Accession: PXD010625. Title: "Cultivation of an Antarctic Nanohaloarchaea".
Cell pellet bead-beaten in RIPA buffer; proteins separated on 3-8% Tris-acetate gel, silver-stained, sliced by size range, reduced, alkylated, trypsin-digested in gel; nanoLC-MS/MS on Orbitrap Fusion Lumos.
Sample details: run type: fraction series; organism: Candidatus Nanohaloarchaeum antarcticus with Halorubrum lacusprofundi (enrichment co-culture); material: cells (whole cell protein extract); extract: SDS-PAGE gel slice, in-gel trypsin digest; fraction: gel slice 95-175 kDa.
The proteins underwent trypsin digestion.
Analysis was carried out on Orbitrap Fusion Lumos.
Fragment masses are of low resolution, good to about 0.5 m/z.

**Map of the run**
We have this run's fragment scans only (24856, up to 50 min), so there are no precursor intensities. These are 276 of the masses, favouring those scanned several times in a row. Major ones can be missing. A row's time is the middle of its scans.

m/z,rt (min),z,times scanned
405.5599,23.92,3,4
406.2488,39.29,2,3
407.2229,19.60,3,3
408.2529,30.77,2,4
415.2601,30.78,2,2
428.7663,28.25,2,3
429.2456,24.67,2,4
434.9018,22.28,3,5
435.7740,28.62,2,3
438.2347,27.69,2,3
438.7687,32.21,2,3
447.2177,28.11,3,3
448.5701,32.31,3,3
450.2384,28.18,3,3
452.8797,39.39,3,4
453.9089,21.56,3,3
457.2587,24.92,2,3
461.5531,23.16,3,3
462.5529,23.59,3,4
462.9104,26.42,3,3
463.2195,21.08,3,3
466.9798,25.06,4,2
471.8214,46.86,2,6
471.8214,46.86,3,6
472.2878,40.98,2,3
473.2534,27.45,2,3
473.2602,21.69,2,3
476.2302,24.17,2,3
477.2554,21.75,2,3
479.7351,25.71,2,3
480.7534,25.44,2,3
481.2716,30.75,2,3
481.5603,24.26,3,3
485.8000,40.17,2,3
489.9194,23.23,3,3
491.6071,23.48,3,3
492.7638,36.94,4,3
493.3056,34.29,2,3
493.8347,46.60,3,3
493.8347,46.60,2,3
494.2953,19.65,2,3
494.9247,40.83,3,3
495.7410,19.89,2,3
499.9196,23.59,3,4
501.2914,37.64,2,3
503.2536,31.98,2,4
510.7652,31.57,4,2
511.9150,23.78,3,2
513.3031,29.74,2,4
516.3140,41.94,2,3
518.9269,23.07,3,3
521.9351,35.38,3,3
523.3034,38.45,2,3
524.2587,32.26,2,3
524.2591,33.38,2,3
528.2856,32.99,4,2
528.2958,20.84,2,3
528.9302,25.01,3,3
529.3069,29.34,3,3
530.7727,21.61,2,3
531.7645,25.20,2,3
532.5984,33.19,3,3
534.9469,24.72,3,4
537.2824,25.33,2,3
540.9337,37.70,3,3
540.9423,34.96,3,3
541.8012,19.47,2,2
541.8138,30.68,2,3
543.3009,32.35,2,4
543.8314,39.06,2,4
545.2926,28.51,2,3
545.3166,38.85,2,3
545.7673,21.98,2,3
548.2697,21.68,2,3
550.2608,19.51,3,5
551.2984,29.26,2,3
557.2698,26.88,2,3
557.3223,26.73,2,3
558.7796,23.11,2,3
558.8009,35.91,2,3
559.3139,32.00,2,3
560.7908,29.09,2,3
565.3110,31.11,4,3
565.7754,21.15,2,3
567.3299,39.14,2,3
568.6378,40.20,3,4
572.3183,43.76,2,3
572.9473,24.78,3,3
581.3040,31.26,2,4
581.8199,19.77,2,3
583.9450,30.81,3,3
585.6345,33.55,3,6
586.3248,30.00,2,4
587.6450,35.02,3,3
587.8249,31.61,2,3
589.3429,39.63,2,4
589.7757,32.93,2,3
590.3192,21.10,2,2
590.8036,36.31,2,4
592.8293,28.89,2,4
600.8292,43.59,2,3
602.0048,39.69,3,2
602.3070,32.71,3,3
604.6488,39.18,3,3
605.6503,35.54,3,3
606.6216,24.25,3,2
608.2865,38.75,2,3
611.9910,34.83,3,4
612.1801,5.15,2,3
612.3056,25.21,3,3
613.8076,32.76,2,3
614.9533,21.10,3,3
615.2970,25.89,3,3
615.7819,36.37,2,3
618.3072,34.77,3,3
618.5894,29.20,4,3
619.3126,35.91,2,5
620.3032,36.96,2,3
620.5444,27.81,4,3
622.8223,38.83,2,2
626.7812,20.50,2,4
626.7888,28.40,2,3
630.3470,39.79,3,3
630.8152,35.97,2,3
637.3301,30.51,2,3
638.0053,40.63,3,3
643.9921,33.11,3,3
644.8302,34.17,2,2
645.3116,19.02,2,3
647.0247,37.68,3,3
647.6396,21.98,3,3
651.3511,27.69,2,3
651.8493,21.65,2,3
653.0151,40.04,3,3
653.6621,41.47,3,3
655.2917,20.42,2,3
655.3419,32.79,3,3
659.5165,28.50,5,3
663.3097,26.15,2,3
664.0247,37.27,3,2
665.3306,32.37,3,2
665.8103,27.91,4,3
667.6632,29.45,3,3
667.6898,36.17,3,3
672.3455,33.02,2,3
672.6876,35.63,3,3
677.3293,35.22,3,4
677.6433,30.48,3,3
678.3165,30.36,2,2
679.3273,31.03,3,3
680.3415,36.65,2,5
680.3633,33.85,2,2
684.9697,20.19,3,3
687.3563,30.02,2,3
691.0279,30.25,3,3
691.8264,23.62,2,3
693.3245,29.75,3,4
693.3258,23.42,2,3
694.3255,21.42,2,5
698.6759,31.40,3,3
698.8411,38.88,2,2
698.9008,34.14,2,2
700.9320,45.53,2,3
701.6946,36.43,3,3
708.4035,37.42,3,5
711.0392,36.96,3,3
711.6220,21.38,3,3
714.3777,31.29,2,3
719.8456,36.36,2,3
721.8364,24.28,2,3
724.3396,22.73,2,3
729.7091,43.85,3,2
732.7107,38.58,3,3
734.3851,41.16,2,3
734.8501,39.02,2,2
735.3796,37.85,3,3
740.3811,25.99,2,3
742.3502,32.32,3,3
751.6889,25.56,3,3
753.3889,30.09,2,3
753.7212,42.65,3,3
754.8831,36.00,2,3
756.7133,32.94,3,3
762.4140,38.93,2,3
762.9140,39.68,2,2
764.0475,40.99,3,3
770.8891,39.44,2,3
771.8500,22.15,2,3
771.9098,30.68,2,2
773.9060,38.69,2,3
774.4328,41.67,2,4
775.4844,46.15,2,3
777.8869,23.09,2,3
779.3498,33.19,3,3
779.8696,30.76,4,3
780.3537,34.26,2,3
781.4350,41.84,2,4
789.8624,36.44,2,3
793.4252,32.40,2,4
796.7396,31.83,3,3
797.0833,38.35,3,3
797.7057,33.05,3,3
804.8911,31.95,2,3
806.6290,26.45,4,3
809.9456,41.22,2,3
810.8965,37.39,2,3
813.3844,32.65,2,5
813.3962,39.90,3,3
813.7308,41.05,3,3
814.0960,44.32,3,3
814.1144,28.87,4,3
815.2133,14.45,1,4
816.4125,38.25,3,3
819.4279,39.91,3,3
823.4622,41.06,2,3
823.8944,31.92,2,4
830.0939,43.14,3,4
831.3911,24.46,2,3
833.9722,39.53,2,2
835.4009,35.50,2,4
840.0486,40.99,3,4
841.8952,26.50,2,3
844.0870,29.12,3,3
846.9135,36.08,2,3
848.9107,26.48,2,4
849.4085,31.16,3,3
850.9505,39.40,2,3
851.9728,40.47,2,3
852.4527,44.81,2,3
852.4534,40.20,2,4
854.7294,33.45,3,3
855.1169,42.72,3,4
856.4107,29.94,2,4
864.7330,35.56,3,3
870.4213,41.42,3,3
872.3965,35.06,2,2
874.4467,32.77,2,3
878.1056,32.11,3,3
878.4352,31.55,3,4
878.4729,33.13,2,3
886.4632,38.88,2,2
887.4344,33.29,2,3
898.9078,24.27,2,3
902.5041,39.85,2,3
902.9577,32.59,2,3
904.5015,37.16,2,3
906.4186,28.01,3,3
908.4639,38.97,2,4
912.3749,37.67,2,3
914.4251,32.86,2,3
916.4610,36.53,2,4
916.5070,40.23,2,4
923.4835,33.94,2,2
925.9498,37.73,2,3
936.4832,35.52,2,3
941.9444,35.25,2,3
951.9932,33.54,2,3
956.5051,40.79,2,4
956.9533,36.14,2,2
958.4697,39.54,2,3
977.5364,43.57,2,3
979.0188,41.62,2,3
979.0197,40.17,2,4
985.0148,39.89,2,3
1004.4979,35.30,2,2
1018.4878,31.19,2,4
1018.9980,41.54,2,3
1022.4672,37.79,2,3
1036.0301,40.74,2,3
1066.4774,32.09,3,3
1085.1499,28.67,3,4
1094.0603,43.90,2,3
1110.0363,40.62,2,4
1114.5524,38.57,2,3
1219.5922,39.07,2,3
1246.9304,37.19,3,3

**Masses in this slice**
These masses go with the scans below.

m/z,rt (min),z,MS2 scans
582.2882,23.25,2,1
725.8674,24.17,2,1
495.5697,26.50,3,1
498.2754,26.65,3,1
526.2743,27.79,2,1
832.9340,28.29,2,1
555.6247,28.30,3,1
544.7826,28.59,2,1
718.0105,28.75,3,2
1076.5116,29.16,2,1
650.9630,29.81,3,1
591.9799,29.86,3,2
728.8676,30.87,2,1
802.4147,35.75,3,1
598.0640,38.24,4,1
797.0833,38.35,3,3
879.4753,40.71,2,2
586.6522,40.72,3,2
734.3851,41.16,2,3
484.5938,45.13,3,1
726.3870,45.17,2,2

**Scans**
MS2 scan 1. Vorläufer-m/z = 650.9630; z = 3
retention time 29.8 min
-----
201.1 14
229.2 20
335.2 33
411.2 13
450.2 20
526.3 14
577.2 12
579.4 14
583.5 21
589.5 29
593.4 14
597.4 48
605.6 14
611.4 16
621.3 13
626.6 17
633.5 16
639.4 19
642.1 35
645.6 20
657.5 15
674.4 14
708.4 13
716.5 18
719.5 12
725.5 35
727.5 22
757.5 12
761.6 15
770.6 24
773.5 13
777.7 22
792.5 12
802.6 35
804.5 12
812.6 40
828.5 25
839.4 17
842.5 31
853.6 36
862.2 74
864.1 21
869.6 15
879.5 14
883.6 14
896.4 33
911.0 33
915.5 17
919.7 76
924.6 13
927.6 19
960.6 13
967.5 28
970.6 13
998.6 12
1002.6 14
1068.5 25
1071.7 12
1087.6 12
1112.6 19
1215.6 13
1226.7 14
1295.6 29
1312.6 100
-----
Matched peaks: a2 (201.1); b2 (229.2); y2 (335.2); y3 (450.2); y4 (597.4); a6 (611.4); b6-H2O (621.3); b6 (639.4); y12-H2O++ (716.5); y5 or y12++ (725.5); y14++ (812.6); y6 (839.4); y15++ (862.2); b8 (883.6); y7 (896.4); y16++ (919.7); y8 (967.5); y9 (1068.5); b11 (1112.6); y10 (1215.6); b12 (1226.7); y11-NH3 (1295.6); y11 (1312.6)
Proposed peptide: LDVSSHPFTAGNQFDC[Carbamidomethyl]R, probability 0.99

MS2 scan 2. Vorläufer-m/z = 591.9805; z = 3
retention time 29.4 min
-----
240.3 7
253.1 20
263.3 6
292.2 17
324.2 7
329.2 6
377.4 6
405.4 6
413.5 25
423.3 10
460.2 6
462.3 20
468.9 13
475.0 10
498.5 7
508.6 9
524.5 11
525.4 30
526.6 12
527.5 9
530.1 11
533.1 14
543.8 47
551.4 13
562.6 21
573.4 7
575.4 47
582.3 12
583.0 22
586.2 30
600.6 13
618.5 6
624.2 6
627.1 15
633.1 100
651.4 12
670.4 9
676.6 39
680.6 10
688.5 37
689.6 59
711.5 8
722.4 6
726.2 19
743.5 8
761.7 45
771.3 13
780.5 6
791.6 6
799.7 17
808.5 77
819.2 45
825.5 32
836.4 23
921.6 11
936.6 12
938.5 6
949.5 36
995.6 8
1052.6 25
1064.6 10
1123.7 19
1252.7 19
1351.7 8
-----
Matched peaks: b2 (253.1); b3 (324.2); y7++ (413.5); b4 (423.3); y4 (462.3); y9++ (498.5); b11++ (543.8); y11++ (562.6); y5 (575.4); prec-H2O+++ (586.2); b12++ (600.6); y12++ (627.1); b6 (651.4); y6-H2O (670.4); y13++ (676.6); y6 (688.5); b7 (722.4); y14++ (726.2); y15++ (761.7); b16-H2O++ (791.6); y16++ (819.2); y7 (825.5); b9 (836.4); y8-NH3 or a10 (921.6); y8 (938.5); b10 (949.5); y9 (995.6); y10 (1052.6); y11 (1123.7); y12 (1252.7); y13 (1351.7)
Proposed peptide: HDAVVEAGGLHIIGTER, probability 0.99

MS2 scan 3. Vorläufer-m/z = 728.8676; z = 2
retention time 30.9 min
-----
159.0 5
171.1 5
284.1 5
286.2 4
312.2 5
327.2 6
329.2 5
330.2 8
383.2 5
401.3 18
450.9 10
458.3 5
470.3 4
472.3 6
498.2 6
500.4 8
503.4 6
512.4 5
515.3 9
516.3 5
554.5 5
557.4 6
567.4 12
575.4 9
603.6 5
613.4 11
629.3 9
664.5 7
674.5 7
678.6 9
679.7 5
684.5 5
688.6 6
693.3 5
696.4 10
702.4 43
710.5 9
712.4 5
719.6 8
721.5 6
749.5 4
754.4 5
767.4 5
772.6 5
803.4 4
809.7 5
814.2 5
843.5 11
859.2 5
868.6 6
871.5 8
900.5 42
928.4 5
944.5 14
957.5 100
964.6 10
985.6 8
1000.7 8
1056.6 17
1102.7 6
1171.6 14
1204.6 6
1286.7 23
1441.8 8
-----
Matched peaks: b2 (171.1); b3 (286.2); b4-H2O (383.2); b4 (401.3); y8++ (450.9); a5 (472.3); b5 (500.4); y5 (575.4); y6 (674.5); y13++ (693.3); y7 (803.4); y8 (900.5); y9 (957.5); y10 (1056.6); y11 (1171.6); y12 (1286.7)
Proposed peptide: AVDDVGPEVAESIR, probability 0.99

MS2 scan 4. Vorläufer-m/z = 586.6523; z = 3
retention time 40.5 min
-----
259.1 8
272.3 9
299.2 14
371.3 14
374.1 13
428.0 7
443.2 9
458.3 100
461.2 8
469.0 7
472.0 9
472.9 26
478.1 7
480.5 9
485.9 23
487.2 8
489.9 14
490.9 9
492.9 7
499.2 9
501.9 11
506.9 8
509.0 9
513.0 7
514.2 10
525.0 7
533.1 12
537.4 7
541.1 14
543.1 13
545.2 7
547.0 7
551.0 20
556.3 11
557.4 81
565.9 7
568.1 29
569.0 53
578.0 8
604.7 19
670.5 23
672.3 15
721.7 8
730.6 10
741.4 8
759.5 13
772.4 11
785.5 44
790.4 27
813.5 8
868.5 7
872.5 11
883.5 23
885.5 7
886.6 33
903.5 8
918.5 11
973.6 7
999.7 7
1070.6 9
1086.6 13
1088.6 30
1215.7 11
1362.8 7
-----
Matched peaks: y2 (272.3); b3 (299.2); y3 (371.3); y4 (458.3); y5 (557.4); y6 (670.5); b6 (672.3); y13++ (730.6); b7-H2O (741.4); b7 (759.5); y7 (785.5); y8-H2O (868.5); b8 (872.5); y8 (886.6); b9 (973.6); y9 (999.7); b10-H2O (1070.6); y10 (1086.6); b10 (1088.6); y11 (1215.7); y12 (1362.8)
Proposed peptide: AVQPFESLTDLVSVPR, probability 0.99

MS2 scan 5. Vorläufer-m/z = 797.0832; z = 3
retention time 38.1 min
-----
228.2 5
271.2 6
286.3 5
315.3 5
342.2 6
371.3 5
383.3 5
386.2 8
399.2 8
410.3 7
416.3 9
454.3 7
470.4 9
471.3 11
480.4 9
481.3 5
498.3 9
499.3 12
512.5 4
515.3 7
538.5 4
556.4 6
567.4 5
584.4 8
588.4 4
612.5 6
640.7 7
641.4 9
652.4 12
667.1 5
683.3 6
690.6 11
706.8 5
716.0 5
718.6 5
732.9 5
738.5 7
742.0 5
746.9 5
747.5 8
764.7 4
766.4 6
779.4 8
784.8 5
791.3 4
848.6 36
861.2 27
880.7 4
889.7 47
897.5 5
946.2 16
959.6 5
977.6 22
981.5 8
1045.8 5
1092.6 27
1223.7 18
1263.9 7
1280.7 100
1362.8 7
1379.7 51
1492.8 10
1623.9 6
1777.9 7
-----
Matched peaks: b3 (228.2); a4 (271.2); y2-NH3 (286.3); y3-NH3 (399.2); b5-H2O (410.3); y3 (416.3); a6 (471.3); y4-NH3 or y13+++ (498.3); b6 (499.3); y4 (515.3); y5 (652.4); y12++ (690.6); b15++ (706.8); y13++ (746.9); b9 (766.4); prec-H2O+++ (791.3); y7 (848.6); y15++ (861.2); y16-H2O++ (880.7); y16++ (889.7); b10 (897.5); y17++ (946.2); y8-H2O (959.6); y8 (977.6); y18++ (981.5); y9 (1092.6); y10 (1223.7); y11 (1280.7); y12 (1379.7); y13 (1492.8); y14 (1623.9); y16 (1777.9)
Proposed peptide: LGGAEAIGPMLVGMDEPVHVLQR, probability 0.99

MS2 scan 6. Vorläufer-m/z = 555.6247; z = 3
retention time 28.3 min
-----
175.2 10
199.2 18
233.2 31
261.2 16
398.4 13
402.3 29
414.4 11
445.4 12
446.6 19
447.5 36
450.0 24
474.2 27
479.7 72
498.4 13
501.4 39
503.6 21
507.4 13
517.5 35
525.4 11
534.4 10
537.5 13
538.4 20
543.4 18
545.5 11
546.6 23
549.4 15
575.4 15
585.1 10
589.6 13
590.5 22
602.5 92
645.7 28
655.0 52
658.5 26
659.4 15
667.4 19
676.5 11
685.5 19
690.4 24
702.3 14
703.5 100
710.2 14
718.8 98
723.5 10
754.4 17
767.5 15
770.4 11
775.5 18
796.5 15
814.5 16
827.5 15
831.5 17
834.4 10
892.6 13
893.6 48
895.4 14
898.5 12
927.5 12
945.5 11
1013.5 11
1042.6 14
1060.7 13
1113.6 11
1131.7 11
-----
Matched peaks: y1 (175.2); a2 (233.2); b2 (261.2); y3 (402.3); b4-H2O (445.4); y4 (501.4); b5 (534.4); y5 (602.5); y6-H2O (685.5); y6 (703.5); y7 (831.5); b8 (834.4); y8 (945.5); y9 (1060.7); y10 (1131.7)
Proposed peptide: IFTTAADNQTTVQVR, probability 0.99

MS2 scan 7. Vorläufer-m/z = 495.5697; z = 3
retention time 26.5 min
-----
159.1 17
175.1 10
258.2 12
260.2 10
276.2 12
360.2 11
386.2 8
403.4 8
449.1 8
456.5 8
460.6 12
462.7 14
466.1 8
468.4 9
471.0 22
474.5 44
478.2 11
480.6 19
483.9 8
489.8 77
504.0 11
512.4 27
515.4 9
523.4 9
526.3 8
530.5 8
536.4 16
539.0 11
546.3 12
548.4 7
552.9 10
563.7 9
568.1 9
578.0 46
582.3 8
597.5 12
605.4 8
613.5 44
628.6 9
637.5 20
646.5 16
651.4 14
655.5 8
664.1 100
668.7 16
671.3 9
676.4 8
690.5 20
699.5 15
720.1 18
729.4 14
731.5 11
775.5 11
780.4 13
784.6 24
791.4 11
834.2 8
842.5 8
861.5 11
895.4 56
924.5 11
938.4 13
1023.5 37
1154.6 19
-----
Matched peaks: b2 (159.1); y2-H2O (258.2); b3 (260.2); y2 (276.2); prec-H2O+++ (489.8); y8++ (512.4); y4 (536.4); y9++ (578.0); b11++ (605.4); y10++ (613.5); y5 (651.4); y11++ (664.1); y12-H2O++ (690.5); y12++ (699.5); y6 (780.4); y7 (895.4); y8 (1023.5); y9 (1154.6)
Proposed peptide: SATAMKDEDFIEK, probability 0.99

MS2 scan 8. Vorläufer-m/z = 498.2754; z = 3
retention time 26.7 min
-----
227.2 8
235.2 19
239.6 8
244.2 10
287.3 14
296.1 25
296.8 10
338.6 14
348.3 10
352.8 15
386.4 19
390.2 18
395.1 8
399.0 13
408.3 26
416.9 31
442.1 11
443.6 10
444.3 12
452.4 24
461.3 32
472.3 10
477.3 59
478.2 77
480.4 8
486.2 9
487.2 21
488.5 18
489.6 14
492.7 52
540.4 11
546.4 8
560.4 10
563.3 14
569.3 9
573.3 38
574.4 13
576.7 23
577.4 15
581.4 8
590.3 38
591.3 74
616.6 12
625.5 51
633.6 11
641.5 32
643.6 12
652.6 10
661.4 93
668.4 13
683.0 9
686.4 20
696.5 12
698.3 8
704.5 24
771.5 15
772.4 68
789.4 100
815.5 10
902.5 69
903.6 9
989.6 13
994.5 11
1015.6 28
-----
Matched peaks: b2 (244.2); b6++ (352.8); y4 (390.2); b7++ (416.9); b4-NH3 (461.3); y5 (477.3); b4 (478.2); prec-H2O+++ (492.7); a5 (563.3); b5-H2O or y6-NH3 (573.3); y6 (590.3); b5 (591.3); y12++ (625.5); y7 (661.4); y13++ (683.0); b6 (704.5); y8 (789.4); y9 (902.5); y10 (1015.6)
Proposed peptide: KDPHIIQALSGGEK, probability 0.99

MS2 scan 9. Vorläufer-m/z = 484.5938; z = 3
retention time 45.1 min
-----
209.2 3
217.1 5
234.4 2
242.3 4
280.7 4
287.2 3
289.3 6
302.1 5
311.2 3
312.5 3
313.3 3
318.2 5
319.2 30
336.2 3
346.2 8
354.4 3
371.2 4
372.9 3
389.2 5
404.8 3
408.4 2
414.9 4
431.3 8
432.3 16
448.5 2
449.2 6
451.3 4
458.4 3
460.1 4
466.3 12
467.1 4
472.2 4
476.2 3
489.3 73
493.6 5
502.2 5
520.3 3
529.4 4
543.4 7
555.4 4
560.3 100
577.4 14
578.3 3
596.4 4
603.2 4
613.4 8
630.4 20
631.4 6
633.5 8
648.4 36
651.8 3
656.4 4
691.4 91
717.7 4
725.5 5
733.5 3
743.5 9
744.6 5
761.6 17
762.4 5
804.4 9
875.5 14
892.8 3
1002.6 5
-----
Matched peaks: b3-H2O (318.2); y3 (319.2); b3 (336.2); y7++ (346.2); b4-H2O (431.3); y4 (432.3); b4 (449.2); y5-NH3 (472.2); y5 (489.3); y6-NH3 (543.4); y6 (560.3); b5 (577.4); b5 M+1 (578.3); b6-H2O or b13-H2O++ (630.4); b6 (648.4); y7 (691.4); b7-H2O (743.5); b7-H2O M+1 (744.6); b7 (761.6); b7 M+1 (762.4); y8 (804.4); y9 (875.5); b10-H2O (1002.6)
Proposed peptide: TSFLQALMAGLGSR, probability 0.99

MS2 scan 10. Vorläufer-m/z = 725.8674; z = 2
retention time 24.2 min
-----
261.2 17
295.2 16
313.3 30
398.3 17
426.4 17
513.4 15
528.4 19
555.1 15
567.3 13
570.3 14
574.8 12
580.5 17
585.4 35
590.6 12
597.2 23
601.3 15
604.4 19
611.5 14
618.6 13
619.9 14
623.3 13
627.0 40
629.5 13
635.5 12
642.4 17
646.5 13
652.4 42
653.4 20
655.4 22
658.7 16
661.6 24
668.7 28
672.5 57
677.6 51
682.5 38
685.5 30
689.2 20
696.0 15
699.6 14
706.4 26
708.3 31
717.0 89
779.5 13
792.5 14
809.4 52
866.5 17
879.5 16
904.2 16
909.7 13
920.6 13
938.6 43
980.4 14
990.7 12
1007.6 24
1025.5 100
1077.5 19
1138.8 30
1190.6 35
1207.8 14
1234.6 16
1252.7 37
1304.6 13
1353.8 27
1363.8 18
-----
Matched peaks: y2 (261.2); b3-H2O (295.2); b3 (313.3); a4 (398.3); b4 (426.4); b5 (513.4); y5 (528.4); y6-H2O (567.3); y6 (585.4); y12++ (627.0); b6 (642.4); y7-NH3 (655.4); y7 (672.5); y13++ (677.6); prec-H2O++ (717.0); b7 (779.5); y8-NH3 (792.5); y8 (809.4); b8 (866.5); y9-H2O (920.6); y9 (938.6); y10-H2O (1007.6); y10 (1025.5); b11 (1077.5); y11 (1138.8); b12 (1190.6); y12 (1252.7); b13 (1304.6); y13 (1353.8)
Proposed peptide: PTNLSEHSGPGLNK, probability 0.99

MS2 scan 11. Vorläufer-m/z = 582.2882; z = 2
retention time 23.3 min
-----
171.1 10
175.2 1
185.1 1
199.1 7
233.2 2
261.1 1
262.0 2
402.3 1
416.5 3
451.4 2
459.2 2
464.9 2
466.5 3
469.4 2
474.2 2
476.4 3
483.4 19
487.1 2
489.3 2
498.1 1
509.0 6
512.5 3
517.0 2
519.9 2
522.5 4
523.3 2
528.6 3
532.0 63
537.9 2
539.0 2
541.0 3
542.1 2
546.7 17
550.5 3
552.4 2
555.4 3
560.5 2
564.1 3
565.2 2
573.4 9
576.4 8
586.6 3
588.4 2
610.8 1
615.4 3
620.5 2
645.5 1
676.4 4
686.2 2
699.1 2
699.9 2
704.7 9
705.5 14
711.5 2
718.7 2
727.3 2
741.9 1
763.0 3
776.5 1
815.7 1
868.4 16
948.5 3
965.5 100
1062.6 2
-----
Matched peaks: a2 (171.1); b2 (199.1); y3 (402.3); y8++ (483.4); y4 (489.3); y9++ (532.0); prec-H2O++ (573.4); y5 (576.4); b5 (588.4); y6 (705.5); y7 (868.4); y8-NH3 (948.5); y8 (965.5)
Proposed peptide: TPPYESSQVR, probability 0.99

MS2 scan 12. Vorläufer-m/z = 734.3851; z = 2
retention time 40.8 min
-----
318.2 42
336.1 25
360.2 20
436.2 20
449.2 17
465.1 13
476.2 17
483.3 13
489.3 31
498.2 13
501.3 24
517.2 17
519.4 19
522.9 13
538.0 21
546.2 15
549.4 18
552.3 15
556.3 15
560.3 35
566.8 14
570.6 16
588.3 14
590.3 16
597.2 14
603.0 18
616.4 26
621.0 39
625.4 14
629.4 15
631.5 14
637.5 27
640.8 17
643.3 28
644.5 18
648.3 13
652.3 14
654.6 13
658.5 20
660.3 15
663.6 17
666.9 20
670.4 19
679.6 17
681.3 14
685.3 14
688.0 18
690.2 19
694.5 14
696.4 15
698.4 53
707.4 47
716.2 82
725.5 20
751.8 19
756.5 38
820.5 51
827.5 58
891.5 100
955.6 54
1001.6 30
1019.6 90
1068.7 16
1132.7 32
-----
Against scan 9, the neutral mass is about 16.00 Da heavier. Shared peaks include scan 9's b3, b4, b6, y5 and y6. Shifted by that mass: that scan's y7 to 707.4, y8 to 820.5, y9 to 891.5.
Matched peaks: b3-H2O (318.2); b3 (336.1); b4 (449.2); y5 (489.3); a5 (549.4); y6 (560.3); y11++ (566.8); b6 (648.3); y7 (707.4); prec-H2O++ (725.5); y8 (820.5); y9 (891.5); y10 (1019.6); y11 (1132.7)
Proposed peptide: TSFLQALM[Oxidation]AGLGSR, probability 0.99

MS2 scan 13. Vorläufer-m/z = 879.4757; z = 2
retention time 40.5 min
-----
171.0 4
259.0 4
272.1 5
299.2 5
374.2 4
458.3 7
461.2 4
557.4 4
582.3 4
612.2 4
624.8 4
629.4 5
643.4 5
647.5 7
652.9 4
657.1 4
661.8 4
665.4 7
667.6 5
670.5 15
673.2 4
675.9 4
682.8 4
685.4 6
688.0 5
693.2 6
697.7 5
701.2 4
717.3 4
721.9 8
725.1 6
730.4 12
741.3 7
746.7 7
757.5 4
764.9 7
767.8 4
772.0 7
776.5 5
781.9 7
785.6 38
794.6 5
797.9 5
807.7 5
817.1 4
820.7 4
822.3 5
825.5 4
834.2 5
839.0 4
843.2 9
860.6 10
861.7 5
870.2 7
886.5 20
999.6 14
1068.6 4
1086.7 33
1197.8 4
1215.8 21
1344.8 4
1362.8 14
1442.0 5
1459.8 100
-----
Same neutral mass as scan 4, at another charge and at about the same time. Shared peaks include scan 4's y6, y7, y8, y9, y10, y11, y12 and y13++.
Matched peaks: b2 (171.0); y2 (272.1); b3 (299.2); y4 (458.3); y5 (557.4); y6 (670.5); y13-H2O++ or y13-NH3++ (721.9); y13++ (730.4); y7 (785.6); y14++ (794.6); y8 (886.5); y9 (999.6); y10-H2O (1068.6); y10 (1086.7); y11-H2O (1197.8); y11 (1215.8); y12-H2O (1344.8); y12 (1362.8); y13 (1459.8)
Proposed peptide: AVQPFESLTDLVSVPR, probability 0.99

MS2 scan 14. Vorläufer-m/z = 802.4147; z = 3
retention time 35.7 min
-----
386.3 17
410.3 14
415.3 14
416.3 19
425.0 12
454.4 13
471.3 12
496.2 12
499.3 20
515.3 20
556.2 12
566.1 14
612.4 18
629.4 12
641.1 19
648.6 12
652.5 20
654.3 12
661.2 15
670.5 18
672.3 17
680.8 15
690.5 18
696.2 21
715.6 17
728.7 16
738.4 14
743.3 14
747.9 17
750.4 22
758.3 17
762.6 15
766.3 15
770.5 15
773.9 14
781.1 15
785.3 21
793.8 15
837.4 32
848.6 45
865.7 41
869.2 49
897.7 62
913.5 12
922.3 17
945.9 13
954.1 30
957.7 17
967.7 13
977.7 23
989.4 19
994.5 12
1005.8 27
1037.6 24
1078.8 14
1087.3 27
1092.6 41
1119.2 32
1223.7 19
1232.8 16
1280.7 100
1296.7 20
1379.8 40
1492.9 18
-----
Against scan 5, this peptide measures about 15.99 Da heavier. Shared peaks include that scan's y7, y8, y9, y10, y11, y12, y12++ and y13. Shifted by that mass, divided by the ion's charge: that scan's b10 to 913.5, y15++ to 869.2, y16++ to 897.7, y17++ to 954.1.
Matched peaks: b5-H2O (410.3); y3 (416.3); y7++ (425.0); a6 (471.3); b6 (499.3); y4 (515.3); b7 or y10++ (612.4); y11++ (641.1); y5 (652.5); y12++ (690.5); b16-H2O++ (770.5); y7 (848.6); y15++ (869.2); y16++ (897.7); b10 (913.5); b19++ (945.9); y17++ (954.1); y8 (977.7); y9 (1092.6); y10 (1223.7); y11 (1280.7); y12 (1379.8); y13 (1492.9)
Proposed peptide: LGGAEAIGPM[Oxidation]LVGMDEPVHVLQR, probability 0.99

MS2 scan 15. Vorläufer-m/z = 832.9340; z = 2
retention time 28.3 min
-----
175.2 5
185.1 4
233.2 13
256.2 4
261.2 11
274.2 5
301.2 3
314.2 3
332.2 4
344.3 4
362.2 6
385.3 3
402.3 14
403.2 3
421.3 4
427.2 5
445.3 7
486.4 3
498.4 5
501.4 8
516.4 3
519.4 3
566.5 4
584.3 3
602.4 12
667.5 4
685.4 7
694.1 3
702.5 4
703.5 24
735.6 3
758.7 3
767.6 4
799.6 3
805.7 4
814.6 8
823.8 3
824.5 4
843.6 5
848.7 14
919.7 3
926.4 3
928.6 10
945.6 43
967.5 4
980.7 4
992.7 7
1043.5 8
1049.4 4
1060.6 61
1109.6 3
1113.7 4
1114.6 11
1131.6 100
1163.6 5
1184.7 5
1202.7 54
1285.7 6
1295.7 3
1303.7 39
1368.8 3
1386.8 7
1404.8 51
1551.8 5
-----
Same neutral mass as scan 6, at another charge and at about the same time. Recurring here: that scan's y1, y3, y4, y5, y6, y8, y9 and y10.
Matched peaks: y1 (175.2); a2 (233.2); y2-H2O (256.2); b2 (261.2); y2 (274.2); b3-H2O (344.3); b3 (362.2); y3-NH3 (385.3); y3 (402.3); y3 M+1 (403.2); b4-H2O (445.3); y4 (501.4); b5-H2O (516.4); y10++ (566.5); y5-H2O (584.3); y5 (602.4); y6-H2O (685.4); b7-H2O (702.5); y6 (703.5); y7-NH3 (814.6); y8-NH3 (928.6); y8 (945.6); y9-NH3 (1043.5); y9 (1060.6); y10-H2O (1113.7); y10-NH3 (1114.6); y10 (1131.6); y11-H2O (1184.7); y11 (1202.7); y12-H2O (1285.7); y12 (1303.7); y13-H2O (1386.8); y13 (1404.8); y14 (1551.8)
Proposed peptide: IFTTAADNQTTVQVR, probability 0.99

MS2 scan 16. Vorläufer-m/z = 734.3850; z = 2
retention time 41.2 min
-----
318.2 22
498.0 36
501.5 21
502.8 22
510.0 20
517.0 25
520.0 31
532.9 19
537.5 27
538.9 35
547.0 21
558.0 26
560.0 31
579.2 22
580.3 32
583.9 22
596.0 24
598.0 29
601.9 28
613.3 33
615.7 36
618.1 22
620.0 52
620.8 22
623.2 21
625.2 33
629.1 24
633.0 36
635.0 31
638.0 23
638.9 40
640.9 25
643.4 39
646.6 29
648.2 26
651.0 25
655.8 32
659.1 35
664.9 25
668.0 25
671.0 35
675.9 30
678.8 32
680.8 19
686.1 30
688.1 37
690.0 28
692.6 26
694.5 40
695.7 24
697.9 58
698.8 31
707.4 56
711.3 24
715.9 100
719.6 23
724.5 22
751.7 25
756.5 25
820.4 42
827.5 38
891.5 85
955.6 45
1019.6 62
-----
Same precursor as scan 12 and at about the same time. Recurring here: that scan's y7, y8, y9 and y10.
Matched peaks: b3-H2O (318.2); y7 (707.4); y8 (820.4); y9 (891.5); y10 (1019.6)
Proposed peptide: TSFLQALM[Oxidation]AGLGSR, probability 0.90

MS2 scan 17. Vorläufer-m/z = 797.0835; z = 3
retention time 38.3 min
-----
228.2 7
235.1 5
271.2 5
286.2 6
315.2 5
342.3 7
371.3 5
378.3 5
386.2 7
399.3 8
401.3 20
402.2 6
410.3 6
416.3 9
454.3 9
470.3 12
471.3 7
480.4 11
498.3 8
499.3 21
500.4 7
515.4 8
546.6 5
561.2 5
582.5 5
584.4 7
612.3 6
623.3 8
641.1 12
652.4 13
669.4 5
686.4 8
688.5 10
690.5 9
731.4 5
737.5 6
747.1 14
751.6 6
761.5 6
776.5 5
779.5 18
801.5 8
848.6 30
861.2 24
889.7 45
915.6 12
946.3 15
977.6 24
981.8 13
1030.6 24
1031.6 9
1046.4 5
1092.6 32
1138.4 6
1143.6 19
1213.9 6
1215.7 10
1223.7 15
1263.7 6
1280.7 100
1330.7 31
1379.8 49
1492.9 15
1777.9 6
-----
Same precursor as scan 5 and at about the same time. Shared peaks include that scan's y12++, y13, y13++, y15++, y16, y16++, y17++ and y18++.
Matched peaks: b3 (228.2); a4 (271.2); y2-NH3 (286.2); y3-NH3 (399.3); b5-H2O (410.3); y3 (416.3); y4-NH3 or y13+++ (498.3); b6 (499.3); b6 M+1 (500.4); y4 (515.4); b7 (612.3); y11++ (641.1); y5 (652.4); b8 (669.4); y12++ (690.5); y13++ (747.1); y6 (751.6); y7 (848.6); y15++ (861.2); y16++ (889.7); y17++ (946.3); y8 (977.6); y18++ (981.8); y9 (1092.6); y10 (1223.7); y11-NH3 (1263.7); y11 (1280.7); y12 (1379.8); y13 (1492.9); y16 (1777.9)
Proposed peptide: LGGAEAIGPMLVGMDEPVHVLQR, probability 0.99

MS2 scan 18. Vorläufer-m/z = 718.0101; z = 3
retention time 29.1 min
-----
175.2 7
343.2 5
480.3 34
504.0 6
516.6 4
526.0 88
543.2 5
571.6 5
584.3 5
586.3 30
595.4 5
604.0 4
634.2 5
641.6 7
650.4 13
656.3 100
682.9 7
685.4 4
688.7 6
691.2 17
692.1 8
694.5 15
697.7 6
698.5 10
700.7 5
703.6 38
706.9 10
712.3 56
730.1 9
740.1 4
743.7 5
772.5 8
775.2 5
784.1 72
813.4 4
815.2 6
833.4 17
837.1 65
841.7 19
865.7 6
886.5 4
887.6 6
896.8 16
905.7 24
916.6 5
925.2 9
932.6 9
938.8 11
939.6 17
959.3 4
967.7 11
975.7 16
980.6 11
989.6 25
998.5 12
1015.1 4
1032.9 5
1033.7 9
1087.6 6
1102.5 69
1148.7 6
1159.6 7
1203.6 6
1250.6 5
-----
Matched peaks: y1 (175.2); b3 (343.2); y4 (480.3); y9++ (526.0); b5 (586.3); y5 (595.4); y11++ (634.2); y16+++ (656.3); y12++ (691.2); y6 (694.5); prec-H2O+++ (712.3); b12++ (730.1); b6 (772.5); y13++ (784.1); y7-NH3 (833.4); b14++ (837.1); y14++ (841.7); b15++ (865.7); b7 (886.5); y15-H2O++ or y15-NH3++ (896.8); y15++ (905.7); y8-NH3 (932.6); b16++ (938.8); b17-H2O++ (980.6); b17++ (989.6); b9 (1102.5); b10 (1203.6)
Proposed peptide: ADRQDWNTDTVRVDGFTR, probability 0.99

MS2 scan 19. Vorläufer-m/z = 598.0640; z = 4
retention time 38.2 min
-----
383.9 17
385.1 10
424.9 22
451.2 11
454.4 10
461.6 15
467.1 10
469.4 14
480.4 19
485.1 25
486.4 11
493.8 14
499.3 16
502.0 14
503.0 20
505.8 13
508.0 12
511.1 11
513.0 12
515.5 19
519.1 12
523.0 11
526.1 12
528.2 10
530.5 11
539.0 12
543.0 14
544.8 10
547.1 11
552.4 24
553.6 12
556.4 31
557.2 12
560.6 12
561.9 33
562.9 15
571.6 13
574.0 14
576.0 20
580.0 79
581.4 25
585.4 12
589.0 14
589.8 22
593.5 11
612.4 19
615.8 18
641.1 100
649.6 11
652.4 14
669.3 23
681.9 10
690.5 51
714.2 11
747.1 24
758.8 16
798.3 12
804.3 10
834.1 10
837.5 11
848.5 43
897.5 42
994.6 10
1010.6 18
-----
The same neutral mass as scan 5, at another charge and at about the same time. The peaks in common include scan 5's b6, b10, y5, y7, y12++ and y13++.
Matched peaks: b6 (499.3); b11++ (505.8); b7 (612.4); y11++ (641.1); b14++ (649.6); y5 (652.4); b8 (669.3); y12++ (690.5); y13++ (747.1); y7 (848.5); b10 (897.5); b11 (1010.6)
Proposed peptide: LGGAEAIGPMLVGMDEPVHVLQR, probability 0.90

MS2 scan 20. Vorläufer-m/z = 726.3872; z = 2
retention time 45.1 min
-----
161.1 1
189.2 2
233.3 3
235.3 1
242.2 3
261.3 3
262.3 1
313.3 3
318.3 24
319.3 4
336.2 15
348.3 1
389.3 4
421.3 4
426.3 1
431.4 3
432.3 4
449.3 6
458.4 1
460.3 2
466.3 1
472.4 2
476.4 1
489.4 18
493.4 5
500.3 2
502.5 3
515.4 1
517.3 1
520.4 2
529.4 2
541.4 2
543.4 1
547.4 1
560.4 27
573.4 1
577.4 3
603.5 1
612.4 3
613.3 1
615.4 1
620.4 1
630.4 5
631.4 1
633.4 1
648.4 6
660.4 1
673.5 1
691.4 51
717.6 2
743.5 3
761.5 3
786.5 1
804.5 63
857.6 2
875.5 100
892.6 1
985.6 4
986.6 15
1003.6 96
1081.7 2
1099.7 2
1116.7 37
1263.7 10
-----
Same neutral mass as scan 9, in a different charge state and at about the same time. The peaks in common include scan 9's b6, b7, y3, y4, y5, y7, y8 and y9.
Matched peaks: b2 (189.2); b3-H2O (318.3); y3 (319.3); b3 (336.2); a4 (421.3); b4-H2O (431.4); y4 (432.3); b4 (449.3); y5 (489.4); y10-H2O++ (493.4); y10++ (502.5); y6 or b5-NH3 (560.4); b5 (577.4); b6-H2O (630.4); b6 (648.4); y7 (691.4); b7-H2O (743.5); b7 (761.5); y8 (804.5); y9 (875.5); y10-H2O (985.6); y10-NH3 (986.6); y10 (1003.6); y11-NH3 (1099.7); y11 (1116.7); y12 (1263.7)
Proposed peptide: TSFLQALMAGLGSR, probability 0.99

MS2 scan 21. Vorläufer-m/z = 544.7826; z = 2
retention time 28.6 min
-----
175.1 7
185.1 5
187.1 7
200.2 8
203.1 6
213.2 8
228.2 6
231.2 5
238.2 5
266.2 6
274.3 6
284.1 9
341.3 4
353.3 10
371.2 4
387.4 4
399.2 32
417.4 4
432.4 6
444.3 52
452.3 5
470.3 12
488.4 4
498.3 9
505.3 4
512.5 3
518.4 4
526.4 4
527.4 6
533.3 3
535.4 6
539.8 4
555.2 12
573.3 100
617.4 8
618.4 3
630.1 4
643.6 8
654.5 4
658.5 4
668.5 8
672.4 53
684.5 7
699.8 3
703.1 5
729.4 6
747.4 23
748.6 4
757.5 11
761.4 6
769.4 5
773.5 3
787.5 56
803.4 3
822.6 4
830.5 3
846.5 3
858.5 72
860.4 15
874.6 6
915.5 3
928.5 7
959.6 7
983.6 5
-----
Matched peaks: y1 (175.1); a2 (203.1); b2-H2O (213.2); b2 (231.2); b3-H2O (284.1); y3 (387.4); b4-H2O (399.2); y4 (444.3); b5-H2O (498.3); y5 (573.3); y6 (672.4); y7-H2O (769.4); y7 (787.5); y8 (858.5); y9 (959.6)
Proposed peptide: ETADVEGLVR, probability 0.99

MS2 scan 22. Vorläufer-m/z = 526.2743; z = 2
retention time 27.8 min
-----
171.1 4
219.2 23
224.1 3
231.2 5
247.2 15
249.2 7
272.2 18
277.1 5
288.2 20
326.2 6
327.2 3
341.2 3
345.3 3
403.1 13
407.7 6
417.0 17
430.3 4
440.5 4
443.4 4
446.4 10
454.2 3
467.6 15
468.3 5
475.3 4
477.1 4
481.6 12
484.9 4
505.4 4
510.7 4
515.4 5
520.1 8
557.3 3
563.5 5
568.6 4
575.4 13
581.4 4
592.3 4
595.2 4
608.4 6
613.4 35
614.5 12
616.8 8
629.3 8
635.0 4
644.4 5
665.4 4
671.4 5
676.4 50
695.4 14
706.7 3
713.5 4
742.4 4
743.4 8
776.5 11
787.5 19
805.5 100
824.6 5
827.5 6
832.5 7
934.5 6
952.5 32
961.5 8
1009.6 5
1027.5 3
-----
Matched peaks: a2 (219.2); b2 (247.2); y5++ (288.2); y3 (345.3); y7++ (403.1); y4 (446.4); y5-H2O (557.3); y5 (575.4); y6 (676.4); y7-H2O (787.5); y7 (805.5); y8-H2O (934.5); y8 (952.5)
Proposed peptide: VFETETLGR, probability 0.99

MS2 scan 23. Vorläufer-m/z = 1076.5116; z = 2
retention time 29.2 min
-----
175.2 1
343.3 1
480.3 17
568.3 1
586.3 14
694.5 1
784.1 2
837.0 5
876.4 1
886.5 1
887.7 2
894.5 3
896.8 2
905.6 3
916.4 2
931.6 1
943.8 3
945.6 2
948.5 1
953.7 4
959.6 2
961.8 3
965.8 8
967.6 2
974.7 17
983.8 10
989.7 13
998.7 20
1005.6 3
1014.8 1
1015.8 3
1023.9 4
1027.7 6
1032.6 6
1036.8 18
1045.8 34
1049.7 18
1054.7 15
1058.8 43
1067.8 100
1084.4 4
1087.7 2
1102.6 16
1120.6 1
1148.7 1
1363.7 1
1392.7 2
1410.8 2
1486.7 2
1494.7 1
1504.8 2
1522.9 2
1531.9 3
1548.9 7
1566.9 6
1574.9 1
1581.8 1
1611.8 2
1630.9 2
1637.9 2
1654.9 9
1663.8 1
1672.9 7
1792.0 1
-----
The same neutral mass as scan 18, in a different charge state and at about the same time. Shared peaks include scan 18's b7, b9, b14++, b17++, y1, y4, y6 and y15++.
Matched peaks: y1 (175.2); b3 (343.3); y4 (480.3); b5-H2O (568.3); b5 (586.3); y6 (694.5); b14++ (837.0); b7 (886.5); y15++ (905.6); y16-H2O++ (974.7); y16++ (983.8); b17++ (989.7); y9-H2O (1032.6); prec-H2O++ (1067.8); b9-H2O (1084.4); b9 (1102.6); y13-H2O (1548.9); y13 (1566.9); b14-H2O (1654.9); b14 (1672.9)
Proposed peptide: ADRQDWNTDTVRVDGFTR, probability 0.90

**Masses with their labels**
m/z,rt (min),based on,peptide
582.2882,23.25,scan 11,TPPYESSQVR
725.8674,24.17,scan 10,PTNLSEHSGPGLNK
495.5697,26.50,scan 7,SATAMKDEDFIEK
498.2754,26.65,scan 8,KDPHIIQALSGGEK
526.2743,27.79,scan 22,VFETETLGR
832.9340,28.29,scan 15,IFTTAADNQTTVQVR
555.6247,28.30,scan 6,IFTTAADNQTTVQVR
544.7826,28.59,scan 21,ETADVEGLVR
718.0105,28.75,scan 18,ADRQDWNTDTVRVDGFTR
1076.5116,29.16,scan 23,ADRQDWNTDTVRVDGFTR
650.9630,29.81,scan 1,LDVSSHPFTAGNQFDC[Carbamidomethyl]R
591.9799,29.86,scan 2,HDAVVEAGGLHIIGTER
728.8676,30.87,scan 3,AVDDVGPEVAESIR
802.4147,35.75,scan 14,LGGAEAIGPM[Oxidation]LVGMDEPVHVLQR
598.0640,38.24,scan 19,LGGAEAIGPMLVGMDEPVHVLQR
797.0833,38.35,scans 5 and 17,LGGAEAIGPMLVGMDEPVHVLQR
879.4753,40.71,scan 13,AVQPFESLTDLVSVPR
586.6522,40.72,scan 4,AVQPFESLTDLVSVPR
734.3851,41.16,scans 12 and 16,TSFLQALM[Oxidation]AGLGSR
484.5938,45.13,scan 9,TSFLQALMAGLGSR
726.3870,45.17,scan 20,TSFLQALMAGLGSR